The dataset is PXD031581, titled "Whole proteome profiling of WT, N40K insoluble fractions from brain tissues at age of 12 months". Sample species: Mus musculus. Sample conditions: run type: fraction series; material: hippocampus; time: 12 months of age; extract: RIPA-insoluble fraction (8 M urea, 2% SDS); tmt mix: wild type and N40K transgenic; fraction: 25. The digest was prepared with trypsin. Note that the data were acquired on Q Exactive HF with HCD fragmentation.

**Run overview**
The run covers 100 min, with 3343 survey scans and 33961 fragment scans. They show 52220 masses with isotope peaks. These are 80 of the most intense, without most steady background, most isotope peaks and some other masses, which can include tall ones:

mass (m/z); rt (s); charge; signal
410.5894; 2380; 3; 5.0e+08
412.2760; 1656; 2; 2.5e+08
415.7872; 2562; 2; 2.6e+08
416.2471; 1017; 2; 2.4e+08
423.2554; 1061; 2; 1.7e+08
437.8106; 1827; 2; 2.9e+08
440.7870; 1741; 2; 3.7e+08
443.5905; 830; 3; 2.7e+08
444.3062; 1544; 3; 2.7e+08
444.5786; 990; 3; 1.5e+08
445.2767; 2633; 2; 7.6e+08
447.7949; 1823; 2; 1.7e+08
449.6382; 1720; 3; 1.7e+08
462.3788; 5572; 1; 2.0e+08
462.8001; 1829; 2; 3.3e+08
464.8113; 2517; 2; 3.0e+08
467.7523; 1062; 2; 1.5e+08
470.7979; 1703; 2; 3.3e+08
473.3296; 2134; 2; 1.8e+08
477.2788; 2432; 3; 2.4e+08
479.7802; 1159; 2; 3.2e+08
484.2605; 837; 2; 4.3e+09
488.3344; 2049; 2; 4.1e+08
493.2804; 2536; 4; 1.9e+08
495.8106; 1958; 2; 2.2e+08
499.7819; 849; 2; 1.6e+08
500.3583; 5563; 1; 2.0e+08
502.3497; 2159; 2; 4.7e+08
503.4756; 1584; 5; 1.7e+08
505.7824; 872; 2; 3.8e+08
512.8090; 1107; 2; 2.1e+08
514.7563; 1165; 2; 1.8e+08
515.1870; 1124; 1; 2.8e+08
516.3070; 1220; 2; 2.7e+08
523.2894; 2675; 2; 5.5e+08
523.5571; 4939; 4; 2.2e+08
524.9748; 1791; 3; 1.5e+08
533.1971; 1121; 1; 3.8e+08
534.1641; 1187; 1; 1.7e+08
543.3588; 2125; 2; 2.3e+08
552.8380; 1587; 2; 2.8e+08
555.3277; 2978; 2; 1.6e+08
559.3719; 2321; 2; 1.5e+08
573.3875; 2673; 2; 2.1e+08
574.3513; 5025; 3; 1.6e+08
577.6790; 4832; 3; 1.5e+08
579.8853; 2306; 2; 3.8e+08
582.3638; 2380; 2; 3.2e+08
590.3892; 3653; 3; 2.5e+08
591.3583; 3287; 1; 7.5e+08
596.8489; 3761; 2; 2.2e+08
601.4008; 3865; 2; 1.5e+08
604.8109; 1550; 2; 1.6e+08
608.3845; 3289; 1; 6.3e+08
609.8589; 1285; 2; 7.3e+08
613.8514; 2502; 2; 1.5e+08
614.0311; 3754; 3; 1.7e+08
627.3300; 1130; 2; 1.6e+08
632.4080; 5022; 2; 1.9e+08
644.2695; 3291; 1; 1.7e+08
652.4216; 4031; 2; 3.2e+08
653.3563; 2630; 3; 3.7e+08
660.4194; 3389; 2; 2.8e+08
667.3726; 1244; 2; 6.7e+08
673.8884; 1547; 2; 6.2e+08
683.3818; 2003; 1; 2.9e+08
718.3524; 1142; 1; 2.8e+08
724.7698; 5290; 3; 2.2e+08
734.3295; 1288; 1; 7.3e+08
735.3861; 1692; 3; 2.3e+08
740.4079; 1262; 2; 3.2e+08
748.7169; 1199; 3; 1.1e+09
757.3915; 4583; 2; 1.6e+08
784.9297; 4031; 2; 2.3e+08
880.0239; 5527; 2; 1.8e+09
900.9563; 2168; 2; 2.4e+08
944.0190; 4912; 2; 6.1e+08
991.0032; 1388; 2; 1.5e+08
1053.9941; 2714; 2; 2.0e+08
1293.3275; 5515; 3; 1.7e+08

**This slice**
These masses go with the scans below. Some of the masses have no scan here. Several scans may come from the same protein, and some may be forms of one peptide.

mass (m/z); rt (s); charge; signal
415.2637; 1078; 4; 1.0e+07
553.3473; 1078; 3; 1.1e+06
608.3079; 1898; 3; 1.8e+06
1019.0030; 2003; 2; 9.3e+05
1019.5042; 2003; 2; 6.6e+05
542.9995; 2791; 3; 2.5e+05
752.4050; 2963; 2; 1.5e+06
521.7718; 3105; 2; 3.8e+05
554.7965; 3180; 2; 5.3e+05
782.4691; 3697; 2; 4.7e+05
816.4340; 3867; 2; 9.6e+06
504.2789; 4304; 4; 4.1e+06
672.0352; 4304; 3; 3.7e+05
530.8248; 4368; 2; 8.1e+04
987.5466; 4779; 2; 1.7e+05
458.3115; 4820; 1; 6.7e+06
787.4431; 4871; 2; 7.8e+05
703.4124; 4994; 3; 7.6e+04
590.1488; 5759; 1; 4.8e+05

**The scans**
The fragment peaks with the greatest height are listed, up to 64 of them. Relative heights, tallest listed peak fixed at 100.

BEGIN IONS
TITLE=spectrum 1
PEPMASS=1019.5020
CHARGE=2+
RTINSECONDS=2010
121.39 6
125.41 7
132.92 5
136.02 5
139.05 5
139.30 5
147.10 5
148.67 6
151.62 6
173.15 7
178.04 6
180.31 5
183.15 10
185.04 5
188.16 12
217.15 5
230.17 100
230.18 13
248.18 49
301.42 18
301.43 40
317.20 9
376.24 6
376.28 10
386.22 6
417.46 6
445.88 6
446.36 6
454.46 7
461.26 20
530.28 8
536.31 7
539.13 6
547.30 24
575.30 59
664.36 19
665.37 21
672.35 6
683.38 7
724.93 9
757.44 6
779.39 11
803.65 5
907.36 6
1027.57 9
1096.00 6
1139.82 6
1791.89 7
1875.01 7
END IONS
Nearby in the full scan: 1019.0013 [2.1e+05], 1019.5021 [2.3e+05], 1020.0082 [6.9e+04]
Putative peptide: (tmt)-SSGNPLEESQDQC(cam)K(tmt) via the M+1 peak
Confidence in the match: 98%
Other possibilities: nothing close
Explained peaks:
- cleaved tag, 230.17
- b1, 317.20
- a2, 376.24
- y1, 376.28
- b2-H2O, 386.22
- b3, 461.26
- y2, 536.31
- a4, 547.30
- b4, 575.30
- y3, 664.36
- y3 isotope, 665.37
- b5, 672.35
- y4, 779.39

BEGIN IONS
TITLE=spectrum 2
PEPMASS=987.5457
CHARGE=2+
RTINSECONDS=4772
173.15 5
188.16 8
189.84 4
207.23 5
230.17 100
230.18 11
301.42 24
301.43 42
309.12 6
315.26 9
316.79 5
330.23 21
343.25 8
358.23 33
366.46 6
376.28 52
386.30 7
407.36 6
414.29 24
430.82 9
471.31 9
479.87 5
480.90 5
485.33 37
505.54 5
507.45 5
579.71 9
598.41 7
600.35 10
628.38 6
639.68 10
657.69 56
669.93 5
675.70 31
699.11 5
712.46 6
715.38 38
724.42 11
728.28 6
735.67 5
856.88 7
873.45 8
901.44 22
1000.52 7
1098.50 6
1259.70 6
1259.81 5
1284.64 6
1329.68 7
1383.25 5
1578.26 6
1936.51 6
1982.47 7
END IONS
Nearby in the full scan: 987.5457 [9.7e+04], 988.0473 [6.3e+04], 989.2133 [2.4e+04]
Putative peptide: (tmt)-QLEN(deam)GEVNIEELK(tmt)
Confidence in the match: 99%
Other possibilities: nothing close
Explained peaks:
- cleaved tag, 230.17
- a1, 330.23
- b1, 358.23
- y1, 376.28
- b2, 471.31
- b3, 600.35
- b4, 715.38
- a6, 873.45
- b6, 901.44
- b7, 1000.52
- y9, 1259.70

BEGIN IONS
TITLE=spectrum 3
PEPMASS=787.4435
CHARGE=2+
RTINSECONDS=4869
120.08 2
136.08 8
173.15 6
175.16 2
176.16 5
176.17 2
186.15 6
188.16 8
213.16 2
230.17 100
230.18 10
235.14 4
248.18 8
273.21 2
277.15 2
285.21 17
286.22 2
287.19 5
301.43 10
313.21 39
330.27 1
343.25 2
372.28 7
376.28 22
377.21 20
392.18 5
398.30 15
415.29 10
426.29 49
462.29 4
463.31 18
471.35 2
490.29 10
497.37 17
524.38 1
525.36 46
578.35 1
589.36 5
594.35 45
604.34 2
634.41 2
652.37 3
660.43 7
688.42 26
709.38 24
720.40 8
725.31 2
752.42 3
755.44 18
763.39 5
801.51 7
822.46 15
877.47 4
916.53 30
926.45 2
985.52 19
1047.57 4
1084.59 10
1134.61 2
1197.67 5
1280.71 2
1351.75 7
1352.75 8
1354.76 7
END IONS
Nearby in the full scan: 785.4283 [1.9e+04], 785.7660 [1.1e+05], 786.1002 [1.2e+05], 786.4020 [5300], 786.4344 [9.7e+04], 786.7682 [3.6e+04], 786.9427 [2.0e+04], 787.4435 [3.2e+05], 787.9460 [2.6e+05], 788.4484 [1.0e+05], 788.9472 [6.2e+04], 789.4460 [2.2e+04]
Putative peptide: (tmt)-M(ox)LVYLDMSK(tmt)
Confidence in the match: 99%
Other possibilities: nothing close
Explained peaks:
- Imm-Y, 136.08
- cleaved tag, 230.17
- y1, 376.28
- b1, 377.21
- int. YLD, 392.18
- b2-CH4SO, 426.29
- a2, 462.29
- y2, 463.31
- b2, 490.29
- b3-CH4SO, 525.36
- b3, 589.36
- y3, 594.35
- b4-CH4SO, 688.42
- y4, 709.38
- b4, 752.42
- parent-CH4SO++, 755.44
- b5-CH4SO, 801.51
- y5, 822.46
- b6-CH4SO, 916.53
- y6, 985.52
- b7-CH4SO, 1047.57
- y7, 1084.59
- b8-CH4SO, 1134.61
- y8, 1197.67

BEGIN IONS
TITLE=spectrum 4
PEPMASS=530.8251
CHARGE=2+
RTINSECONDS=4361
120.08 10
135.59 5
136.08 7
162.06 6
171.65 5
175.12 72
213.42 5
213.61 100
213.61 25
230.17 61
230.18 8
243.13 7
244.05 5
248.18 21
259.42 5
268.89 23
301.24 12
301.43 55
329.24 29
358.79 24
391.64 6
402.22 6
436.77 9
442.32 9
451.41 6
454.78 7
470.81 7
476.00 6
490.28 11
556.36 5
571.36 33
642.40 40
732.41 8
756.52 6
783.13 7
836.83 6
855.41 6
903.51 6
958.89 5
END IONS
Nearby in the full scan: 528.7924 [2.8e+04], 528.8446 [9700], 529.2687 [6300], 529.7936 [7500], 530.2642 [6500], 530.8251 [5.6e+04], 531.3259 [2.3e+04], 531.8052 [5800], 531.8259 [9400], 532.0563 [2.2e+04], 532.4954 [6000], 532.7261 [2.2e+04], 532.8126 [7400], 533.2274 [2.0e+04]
Putative peptide: (tmt)-VLEAMLR
Confidence in the match: 95%
Other possibilities: nothing close
Explained peaks:
- y1, 175.12
- cleaved tag, 230.17
- a1, 301.24
- b1, 329.24
- y3-NH3, 402.22
- b2, 442.32
- y4, 490.28
- b3, 571.36
- b4, 642.40
- y6, 732.41

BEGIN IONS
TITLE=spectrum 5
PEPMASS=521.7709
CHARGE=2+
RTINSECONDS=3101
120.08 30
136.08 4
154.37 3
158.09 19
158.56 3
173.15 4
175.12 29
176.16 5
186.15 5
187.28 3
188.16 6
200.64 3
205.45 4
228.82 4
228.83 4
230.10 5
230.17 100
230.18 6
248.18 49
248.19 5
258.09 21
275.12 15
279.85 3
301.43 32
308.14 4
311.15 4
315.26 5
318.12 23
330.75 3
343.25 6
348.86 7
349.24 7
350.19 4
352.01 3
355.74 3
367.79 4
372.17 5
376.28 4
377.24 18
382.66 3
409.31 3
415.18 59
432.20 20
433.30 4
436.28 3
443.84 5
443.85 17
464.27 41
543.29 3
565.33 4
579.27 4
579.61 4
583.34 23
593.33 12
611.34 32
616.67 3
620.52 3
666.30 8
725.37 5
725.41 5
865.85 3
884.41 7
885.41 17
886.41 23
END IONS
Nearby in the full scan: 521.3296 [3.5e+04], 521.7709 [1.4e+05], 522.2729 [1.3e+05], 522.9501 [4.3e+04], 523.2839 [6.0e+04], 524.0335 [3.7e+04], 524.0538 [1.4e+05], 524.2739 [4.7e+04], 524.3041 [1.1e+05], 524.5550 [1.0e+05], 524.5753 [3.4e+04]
Putative peptide: (tmt)-FSSESTR
Confidence in the match: 85%
Other possibilities: nothing close
Explained peaks:
- Imm-F, 120.08
- y1-NH3, 158.09
- y1, 175.12
- cleaved tag, 230.17
- a1, 349.24
- b1, 377.24
- a2, 436.28
- b2, 464.27
- y5, 579.27
- y6, 666.30

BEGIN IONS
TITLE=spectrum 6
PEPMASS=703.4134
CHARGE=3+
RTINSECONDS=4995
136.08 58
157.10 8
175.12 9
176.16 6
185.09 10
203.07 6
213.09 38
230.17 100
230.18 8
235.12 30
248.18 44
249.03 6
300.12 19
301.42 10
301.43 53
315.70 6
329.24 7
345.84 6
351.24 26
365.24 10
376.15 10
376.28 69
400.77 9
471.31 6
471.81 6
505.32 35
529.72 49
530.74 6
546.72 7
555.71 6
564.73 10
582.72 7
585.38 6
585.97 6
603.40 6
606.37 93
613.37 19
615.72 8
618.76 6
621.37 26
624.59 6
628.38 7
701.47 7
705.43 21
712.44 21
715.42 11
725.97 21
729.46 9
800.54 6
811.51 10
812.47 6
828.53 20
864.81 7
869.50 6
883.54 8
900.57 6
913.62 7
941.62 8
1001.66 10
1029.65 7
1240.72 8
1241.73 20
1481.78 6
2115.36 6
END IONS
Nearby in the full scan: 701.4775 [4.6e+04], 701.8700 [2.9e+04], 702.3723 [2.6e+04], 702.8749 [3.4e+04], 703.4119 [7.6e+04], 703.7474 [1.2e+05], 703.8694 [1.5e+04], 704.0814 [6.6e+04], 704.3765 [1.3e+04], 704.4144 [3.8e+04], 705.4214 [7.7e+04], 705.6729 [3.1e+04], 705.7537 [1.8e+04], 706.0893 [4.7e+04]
Putative peptide: (tmt)-RMIVVLSPDYVTEK(tmt)
Confidence in the match: 99%
Other possibilities: nothing close
Explained peaks:
- Imm-Y, 136.08
- cleaved tag, 230.17
- int. SPD, 300.12
- b3++, 315.70
- b4++, 365.24
- int. PDY, 376.15
- y1, 376.28
- b6++, 471.31
- b6++ isotope, 471.81
- y2, 505.32
- y3, 606.37
- b3-NH3, 613.37
- a4, 701.47
- y4, 705.43
- b4-NH3, 712.44
- b4, 729.46
- a5, 800.54
- b5-NH3, 811.51
- b5, 828.53
- a6, 913.62
- b6, 941.62
- b9, 1240.72

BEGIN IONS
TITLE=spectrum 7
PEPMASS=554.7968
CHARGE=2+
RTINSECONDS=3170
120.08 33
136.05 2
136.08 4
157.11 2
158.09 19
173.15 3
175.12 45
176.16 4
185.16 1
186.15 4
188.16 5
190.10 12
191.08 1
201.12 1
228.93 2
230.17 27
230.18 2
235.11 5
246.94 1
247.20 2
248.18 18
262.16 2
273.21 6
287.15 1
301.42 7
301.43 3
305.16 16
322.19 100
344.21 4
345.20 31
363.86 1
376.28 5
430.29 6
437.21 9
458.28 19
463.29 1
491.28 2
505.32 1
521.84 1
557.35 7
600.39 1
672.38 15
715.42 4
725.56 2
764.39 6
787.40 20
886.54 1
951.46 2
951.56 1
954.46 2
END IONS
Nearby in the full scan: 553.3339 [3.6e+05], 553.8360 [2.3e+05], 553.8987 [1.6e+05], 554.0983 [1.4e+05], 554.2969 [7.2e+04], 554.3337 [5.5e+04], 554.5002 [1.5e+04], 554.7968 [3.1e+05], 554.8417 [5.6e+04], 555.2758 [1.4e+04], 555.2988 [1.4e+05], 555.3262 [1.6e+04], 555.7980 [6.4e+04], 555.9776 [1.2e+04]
Putative peptide: (tmt)-DLVDDFR
Confidence in the match: 99%
Other possibilities: nothing close
Explained peaks:
- Imm-F, 120.08
- y1-H2O, 157.11
- y1-NH3, 158.09
- y1, 175.12
- cleaved tag, 230.17
- y2-NH3, 305.16
- y2, 322.19
- b1, 345.20
- a2, 430.29
- y3, 437.21
- b2, 458.28
- b3, 557.35
- b4, 672.38
- y6, 764.39
- b5, 787.40

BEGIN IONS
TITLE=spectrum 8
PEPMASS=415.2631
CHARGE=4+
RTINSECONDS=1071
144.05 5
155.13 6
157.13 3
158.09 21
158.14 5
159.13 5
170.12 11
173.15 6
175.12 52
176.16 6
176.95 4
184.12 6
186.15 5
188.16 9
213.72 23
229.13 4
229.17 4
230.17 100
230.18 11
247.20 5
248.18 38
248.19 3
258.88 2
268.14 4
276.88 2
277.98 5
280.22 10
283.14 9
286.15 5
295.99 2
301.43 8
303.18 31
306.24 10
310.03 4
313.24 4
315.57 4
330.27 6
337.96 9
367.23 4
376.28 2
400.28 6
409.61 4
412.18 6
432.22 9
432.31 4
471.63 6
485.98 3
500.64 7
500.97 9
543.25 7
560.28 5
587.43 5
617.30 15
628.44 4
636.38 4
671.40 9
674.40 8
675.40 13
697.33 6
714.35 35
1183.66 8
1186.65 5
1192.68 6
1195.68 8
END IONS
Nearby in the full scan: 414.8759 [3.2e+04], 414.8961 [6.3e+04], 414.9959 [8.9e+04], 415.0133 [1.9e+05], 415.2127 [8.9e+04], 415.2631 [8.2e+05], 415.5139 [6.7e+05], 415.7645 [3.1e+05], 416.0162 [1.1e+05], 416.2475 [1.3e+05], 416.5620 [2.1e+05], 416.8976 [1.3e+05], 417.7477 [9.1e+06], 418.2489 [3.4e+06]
Putative peptide: (tmt)-K(tmt)K(tmt)PGQEGAR
Confidence in the match: 99%
Other possibilities: nothing close
Explained peaks:
- y1-NH3, 158.09
- y1, 175.12
- y2-NH3, 229.13
- cleaved tag, 230.17
- int. PGQ, 283.14
- y3-NH3, 286.15
- y3, 303.18
- b2+++, 315.57
- b5+++, 409.61
- int. PGQE, 412.18
- y4, 432.22
- b7+++, 471.63
- y5-NH3, 543.25
- y5, 560.28
- b1, 587.43
- y6, 617.30
- y7-NH3, 697.33
- y7, 714.35

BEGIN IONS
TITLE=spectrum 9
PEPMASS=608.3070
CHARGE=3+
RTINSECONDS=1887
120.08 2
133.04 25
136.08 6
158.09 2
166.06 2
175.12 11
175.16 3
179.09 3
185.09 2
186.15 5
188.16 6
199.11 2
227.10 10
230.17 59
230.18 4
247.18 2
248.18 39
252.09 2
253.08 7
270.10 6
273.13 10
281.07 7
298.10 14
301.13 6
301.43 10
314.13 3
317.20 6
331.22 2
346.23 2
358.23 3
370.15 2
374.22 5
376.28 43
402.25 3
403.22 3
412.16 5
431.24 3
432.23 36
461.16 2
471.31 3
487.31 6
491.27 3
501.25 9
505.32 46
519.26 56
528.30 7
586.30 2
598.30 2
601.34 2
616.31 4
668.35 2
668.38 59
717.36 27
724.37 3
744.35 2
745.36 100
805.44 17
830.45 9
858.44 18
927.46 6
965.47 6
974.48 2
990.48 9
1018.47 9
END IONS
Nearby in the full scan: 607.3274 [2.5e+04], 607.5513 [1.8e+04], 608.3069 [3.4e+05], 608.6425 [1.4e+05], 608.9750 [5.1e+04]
Putative peptide: (tmt)-SDSPEIC(cam)HYEK(tmt)
Confidence in the match: 99%
Other possibilities: nothing close
Explained peaks:
- Imm-C(cam), 133.04
- Imm-Y, 136.08
- int. SP, 185.09
- int. PE-CO, 199.11
- int. PE, 227.10
- cleaved tag, 230.17
- int. C(cam)H-CO, 270.10
- int. HY-CO, 273.13
- int. C(cam)H, 298.10
- int. HY, 301.13
- int. SPE, 314.13
- b1, 317.20
- y1, 376.28
- y4++, 403.22
- b2, 432.23
- int. C(cam)HY, 461.16
- y2-H2O, 487.31
- a3, 491.27
- b3-H2O, 501.25
- y2, 505.32
- b3, 519.26
- b4-H2O, 598.30
- b4, 616.31
- y3, 668.38
- a5, 717.36
- b5, 745.36
- y4, 805.44
- a6, 830.45
- b6, 858.44
- y5, 965.47
- a7, 990.48
- b7, 1018.47

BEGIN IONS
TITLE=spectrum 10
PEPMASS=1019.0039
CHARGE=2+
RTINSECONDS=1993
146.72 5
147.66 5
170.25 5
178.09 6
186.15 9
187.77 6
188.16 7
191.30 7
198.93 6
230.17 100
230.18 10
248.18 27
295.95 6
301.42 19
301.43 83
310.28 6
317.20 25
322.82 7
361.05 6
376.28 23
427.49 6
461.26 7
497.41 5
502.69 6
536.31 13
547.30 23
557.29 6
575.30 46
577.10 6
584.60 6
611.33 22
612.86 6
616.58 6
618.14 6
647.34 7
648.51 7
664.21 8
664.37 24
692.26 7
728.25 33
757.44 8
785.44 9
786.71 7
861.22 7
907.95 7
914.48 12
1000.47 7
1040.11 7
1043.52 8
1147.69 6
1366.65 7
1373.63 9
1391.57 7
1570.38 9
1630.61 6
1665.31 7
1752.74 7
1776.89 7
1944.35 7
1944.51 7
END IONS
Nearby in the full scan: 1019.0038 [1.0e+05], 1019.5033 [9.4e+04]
Putative peptide: (tmt)-SSGNPLEESQDQC(cam)K(tmt)
Confidence in the match: 99%
Other possibilities: nothing close
Explained peaks:
- cleaved tag, 230.17
- b1, 317.20
- y1, 376.28
- b3, 461.26
- y2, 536.31
- a4, 547.30
- b4-H2O, 557.29
- b4, 575.30
- y3-NH3, 647.34
- y3, 664.37
- a6, 757.44
- b6, 785.44
- b7, 914.48
- b8, 1043.52
- b11, 1373.63

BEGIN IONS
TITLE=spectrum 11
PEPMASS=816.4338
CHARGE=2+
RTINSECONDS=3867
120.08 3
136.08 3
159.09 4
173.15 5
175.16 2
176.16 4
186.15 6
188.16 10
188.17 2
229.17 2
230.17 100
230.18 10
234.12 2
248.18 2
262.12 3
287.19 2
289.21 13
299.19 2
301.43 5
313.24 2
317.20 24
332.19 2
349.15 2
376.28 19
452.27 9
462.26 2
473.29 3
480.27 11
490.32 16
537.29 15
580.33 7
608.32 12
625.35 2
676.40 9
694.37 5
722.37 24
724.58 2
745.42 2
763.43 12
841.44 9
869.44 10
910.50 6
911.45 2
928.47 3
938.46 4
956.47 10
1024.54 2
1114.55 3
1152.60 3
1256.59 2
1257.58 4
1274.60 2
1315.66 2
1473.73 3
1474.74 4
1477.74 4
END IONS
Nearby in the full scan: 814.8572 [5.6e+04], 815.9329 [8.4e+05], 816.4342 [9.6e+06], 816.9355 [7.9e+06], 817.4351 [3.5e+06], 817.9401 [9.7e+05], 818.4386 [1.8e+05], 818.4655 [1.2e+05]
Putative peptide: (tmt)-SYGANFSWNK(tmt)
Confidence in the match: 99%
Other possibilities: nothing close
Explained peaks:
- Imm-F, 120.08
- Imm-Y, 136.08
- Imm-W, 159.09
- cleaved tag, 230.17
- int. NF-CO, 234.12
- int. NF, 262.12
- a1, 289.21
- b1, 317.20
- int. NFS, 349.15
- y1, 376.28
- a2, 452.27
- b2-H2O, 462.26
- y2-NH3, 473.29
- b2, 480.27
- y2, 490.32
- b3, 537.29
- a4, 580.33
- b4, 608.32
- y3, 676.40
- a5, 694.37
- b5, 722.37
- y4-H2O, 745.42
- y4, 763.43
- a6, 841.44
- b6, 869.44
- y5, 910.50
- a7, 928.47
- b7-H2O, 938.46
- b7, 956.47
- y6, 1024.54
- y8, 1152.60
- b9, 1256.59
- y9, 1315.66

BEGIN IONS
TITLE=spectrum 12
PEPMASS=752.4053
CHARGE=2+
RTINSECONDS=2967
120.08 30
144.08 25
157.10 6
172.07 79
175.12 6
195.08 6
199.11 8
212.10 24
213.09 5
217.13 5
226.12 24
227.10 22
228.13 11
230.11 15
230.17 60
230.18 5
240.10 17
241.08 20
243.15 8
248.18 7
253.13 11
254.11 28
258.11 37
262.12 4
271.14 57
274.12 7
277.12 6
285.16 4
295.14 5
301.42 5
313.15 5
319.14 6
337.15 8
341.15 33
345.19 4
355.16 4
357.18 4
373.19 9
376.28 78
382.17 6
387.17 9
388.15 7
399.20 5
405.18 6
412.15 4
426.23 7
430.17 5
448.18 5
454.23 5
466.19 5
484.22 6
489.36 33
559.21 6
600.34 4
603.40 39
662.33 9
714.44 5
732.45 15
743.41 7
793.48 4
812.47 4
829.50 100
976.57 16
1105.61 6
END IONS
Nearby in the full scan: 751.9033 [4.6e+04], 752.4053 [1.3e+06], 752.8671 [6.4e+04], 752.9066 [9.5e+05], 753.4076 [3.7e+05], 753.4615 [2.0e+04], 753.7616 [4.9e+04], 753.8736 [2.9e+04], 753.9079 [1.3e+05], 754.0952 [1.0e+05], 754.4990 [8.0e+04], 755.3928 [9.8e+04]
Putative peptide: NGVQEFPENIK(tmt)
Confidence in the match: 99%
Other possibilities: nothing close
Explained peaks:
- Imm-F, 120.08
- a2, 144.08
- int. GV, 157.10
- b2, 172.07
- int. PE-CO, 199.11
- int. PE, 227.10
- int. VQ, 228.13
- int. QE-CO, 230.11
- cleaved tag, 230.17
- int. QE-H2O, 240.10
- a3, 243.15
- b3-H2O, 253.13
- b3-NH3, 254.11
- int. QE, 258.11
- b3, 271.14
- int. EF, 277.12
- int. GVQ, 285.16
- int. PEN, 341.15
- int. VQE, 357.18
- y1, 376.28
- b4-NH3, 382.17
- int. QEF-H2O, 387.17
- b4, 399.20
- int. QEF, 405.18
- int. PENI, 454.23
- y2, 489.36
- y3, 603.40
- y4-H2O, 714.44
- y4, 732.45
- y5-NH3, 812.47
- y5, 829.50
- y6, 976.57
- y7, 1105.61

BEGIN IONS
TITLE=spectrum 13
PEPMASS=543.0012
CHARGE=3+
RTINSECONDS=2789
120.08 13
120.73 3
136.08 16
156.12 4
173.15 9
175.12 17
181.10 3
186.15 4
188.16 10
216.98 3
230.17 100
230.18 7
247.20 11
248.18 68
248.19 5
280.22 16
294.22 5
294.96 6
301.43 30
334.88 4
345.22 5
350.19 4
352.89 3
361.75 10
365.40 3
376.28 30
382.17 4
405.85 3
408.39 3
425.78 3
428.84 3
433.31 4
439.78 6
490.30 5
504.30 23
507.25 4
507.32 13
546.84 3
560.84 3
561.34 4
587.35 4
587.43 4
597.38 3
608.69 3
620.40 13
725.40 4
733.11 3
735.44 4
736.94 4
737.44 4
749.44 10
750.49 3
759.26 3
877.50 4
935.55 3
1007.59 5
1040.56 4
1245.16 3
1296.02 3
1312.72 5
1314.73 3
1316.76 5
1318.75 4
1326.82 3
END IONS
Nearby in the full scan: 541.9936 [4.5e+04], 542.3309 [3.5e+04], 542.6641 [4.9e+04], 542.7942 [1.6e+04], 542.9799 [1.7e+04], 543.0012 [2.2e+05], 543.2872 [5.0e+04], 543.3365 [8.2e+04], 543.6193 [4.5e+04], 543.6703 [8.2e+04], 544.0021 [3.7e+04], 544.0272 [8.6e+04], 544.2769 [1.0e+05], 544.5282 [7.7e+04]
Putative peptide: (tmt)-K(tmt)YQELMK(tmt)
Confidence in the match: 99%
Other possibilities: nothing close
Explained peaks:
- Imm-Y, 136.08
- cleaved tag, 230.17
- b1++, 294.22
- y1, 376.28
- b3++, 439.78
- b4++, 504.30
- y2, 507.32
- b5++, 560.84
- b5++ isotope, 561.34
- b1, 587.43
- y3, 620.40
- y4, 749.44
- b2, 750.49
- y5, 877.50
- b4, 1007.59
- y6, 1040.56

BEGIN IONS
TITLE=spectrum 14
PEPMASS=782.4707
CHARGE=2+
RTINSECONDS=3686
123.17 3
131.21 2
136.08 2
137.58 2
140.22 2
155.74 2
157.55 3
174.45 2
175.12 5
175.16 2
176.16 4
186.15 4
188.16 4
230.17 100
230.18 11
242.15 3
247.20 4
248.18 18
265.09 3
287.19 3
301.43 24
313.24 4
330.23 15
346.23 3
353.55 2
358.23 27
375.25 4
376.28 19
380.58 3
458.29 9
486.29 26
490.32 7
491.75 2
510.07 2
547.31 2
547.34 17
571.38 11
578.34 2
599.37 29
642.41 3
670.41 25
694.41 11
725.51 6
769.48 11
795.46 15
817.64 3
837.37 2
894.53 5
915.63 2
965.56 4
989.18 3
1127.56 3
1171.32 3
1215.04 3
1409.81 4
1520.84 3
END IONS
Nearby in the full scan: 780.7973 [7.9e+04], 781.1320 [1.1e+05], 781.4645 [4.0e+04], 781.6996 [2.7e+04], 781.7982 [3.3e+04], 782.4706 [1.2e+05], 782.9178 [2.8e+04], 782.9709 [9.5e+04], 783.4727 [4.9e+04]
Putative peptide: (tmt)-QQLAVTFGNK(tmt)
Confidence in the match: 99%
Other possibilities: nothing close
Explained peaks:
- cleaved tag, 230.17
- int. QL, 242.15
- a1, 330.23
- b1, 358.23
- y1, 376.28
- a2, 458.29
- b2, 486.29
- y2, 490.32
- y3, 547.34
- a3, 571.38
- b3, 599.37
- a4, 642.41
- b4, 670.41
- y4, 694.41
- b5, 769.48
- y5, 795.46
- y6, 894.53
- y7, 965.56

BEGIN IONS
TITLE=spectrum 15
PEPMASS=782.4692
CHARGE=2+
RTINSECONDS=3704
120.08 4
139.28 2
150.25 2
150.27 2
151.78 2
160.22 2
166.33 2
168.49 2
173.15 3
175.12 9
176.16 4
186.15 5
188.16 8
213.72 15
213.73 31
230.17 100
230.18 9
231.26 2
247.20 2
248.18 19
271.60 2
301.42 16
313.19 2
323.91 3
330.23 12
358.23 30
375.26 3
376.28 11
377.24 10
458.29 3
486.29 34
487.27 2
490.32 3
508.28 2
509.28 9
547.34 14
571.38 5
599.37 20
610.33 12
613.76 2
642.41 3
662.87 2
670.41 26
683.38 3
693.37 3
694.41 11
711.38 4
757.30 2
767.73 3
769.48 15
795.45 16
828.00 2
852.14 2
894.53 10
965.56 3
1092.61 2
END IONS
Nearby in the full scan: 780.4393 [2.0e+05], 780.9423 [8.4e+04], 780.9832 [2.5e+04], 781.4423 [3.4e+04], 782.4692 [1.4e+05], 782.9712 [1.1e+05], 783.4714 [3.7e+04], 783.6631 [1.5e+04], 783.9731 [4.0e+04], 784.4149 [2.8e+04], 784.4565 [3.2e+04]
Same precursor as scan 14 and at about the same time. Recurring here: scan 14's b5, y1, y2, y3, y4, y5, y6 and y7.
Putative peptide: (tmt)-QQLAVTFGNK(tmt)
Confidence in the match: 99%
Other possibilities: nothing close
Explained peaks:
- Imm-F, 120.08
- cleaved tag, 230.17
- int. QLA, 313.19
- a1, 330.23
- b1, 358.23
- y1, 376.28
- a2, 458.29
- b2, 486.29
- y2, 490.32
- y3, 547.34
- a3, 571.38
- b3, 599.37
- a4, 642.41
- b4, 670.41
- y4, 694.41
- b5, 769.48
- y5, 795.45
- y6, 894.53
- y7, 965.56

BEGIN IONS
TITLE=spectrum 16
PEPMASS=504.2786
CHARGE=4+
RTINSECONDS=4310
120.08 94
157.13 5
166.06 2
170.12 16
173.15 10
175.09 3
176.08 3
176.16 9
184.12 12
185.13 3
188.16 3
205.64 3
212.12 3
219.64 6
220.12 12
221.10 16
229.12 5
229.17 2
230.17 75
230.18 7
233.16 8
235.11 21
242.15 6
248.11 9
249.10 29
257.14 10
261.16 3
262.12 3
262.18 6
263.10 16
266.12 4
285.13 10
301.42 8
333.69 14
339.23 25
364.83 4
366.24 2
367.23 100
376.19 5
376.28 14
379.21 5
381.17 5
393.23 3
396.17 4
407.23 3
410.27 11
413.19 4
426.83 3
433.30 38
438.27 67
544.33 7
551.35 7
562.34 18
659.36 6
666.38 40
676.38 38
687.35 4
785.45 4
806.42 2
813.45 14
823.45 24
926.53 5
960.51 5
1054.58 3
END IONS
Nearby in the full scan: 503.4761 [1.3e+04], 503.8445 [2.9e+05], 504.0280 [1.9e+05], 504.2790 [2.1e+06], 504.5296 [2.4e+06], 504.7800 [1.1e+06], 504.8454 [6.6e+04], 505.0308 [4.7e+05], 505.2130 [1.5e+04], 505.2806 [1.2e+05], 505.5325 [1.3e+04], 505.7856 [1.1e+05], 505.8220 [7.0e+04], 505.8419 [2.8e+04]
Putative peptide: (tmt)-HALDFIQHFNEGK(tmt)
Confidence in the match: 99%
Other possibilities: nothing close
Explained peaks:
- Imm-F, 120.08
- int. AL-CO, 157.13
- b1++, 184.12
- int. AL, 185.13
- b2++, 219.64
- int. LD, 229.12
- cleaved tag, 230.17
- int. FI-CO, 233.16
- int. DF-CO, 235.11
- int. IQ, 242.15
- int. HF-CO, 257.14
- int. FI, 261.16
- int. FN, 262.12
- int. DF, 263.10
- int. QH, 266.12
- int. HF, 285.13
- b4++, 333.69
- a1, 339.23
- b1, 367.23
- int. LDF, 376.19
- y1, 376.28
- int. IQH, 379.21
- b5++, 407.23
- a2, 410.27
- int. QHF, 413.19
- y2, 433.30
- b2, 438.27
- y3-H2O, 544.33
- b3, 551.35
- y3, 562.34
- y4-NH3, 659.36
- b4, 666.38
- y4, 676.38
- a5, 785.45
- y5-NH3, 806.42
- b5, 813.45
- y5, 823.45
- b6, 926.53
- y6, 960.51
- b7, 1054.58

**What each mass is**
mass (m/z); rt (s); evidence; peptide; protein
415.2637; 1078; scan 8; (tmt)-K(tmt)K(tmt)PGQEGAR; Mrps9
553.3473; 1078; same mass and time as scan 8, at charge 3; (tmt)-K(tmt)K(tmt)PGQEGAR; Mrps9
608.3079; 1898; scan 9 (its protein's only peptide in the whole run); (tmt)-SDSPEIC(cam)HYEK(tmt); Rgma (rests on one peptide)
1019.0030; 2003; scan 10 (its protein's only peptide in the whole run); (tmt)-SSGNPLEESQDQC(cam)K(tmt); Matn2 (rests on one peptide)
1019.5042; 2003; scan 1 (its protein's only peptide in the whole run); (tmt)-SSGNPLEESQDQC(cam)K(tmt) via the M+1 peak; Matn2 (rests on one peptide)
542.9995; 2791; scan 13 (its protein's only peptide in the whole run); (tmt)-K(tmt)YQELMK(tmt); Pibf1 (rests on one peptide)
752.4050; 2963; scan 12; NGVQEFPENIK(tmt); Lrrc7
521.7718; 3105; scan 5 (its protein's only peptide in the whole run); (tmt)-FSSESTR; Asap3 (rests on one peptide)
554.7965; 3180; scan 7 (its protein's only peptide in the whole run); (tmt)-DLVDDFR; Rint1 (rests on one peptide)
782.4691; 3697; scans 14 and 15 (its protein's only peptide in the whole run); (tmt)-QQLAVTFGNK(tmt); Btbd1 (rests on one peptide)
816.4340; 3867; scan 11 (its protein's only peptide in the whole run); (tmt)-SYGANFSWNK(tmt); Ndufs4 (rests on one peptide)
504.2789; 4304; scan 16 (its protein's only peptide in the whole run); (tmt)-HALDFIQHFNEGK(tmt); Aspa (rests on one peptide)
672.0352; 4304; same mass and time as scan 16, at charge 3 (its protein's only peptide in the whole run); (tmt)-HALDFIQHFNEGK(tmt); Aspa (rests on one peptide)
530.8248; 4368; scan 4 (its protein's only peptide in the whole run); (tmt)-VLEAMLR; Tti1 (rests on one peptide)
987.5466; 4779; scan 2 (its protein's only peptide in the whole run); (tmt)-QLEN(deam)GEVNIEELK(tmt); Pde1b (rests on one peptide)
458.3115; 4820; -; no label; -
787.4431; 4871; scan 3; (tmt)-M(ox)LVYLDMSK(tmt); Lrrc7
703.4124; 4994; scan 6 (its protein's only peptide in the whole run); (tmt)-RMIVVLSPDYVTEK(tmt); Il1rap (or a close relative) (rests on one peptide)
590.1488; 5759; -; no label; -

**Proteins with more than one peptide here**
- Scans 3 and 12: 2 peptides of Leucine-rich repeat-containing protein 7 (Lrrc7, Q80TE7). These scans cover residues 102-112 and 231-239 of its 1490 residues.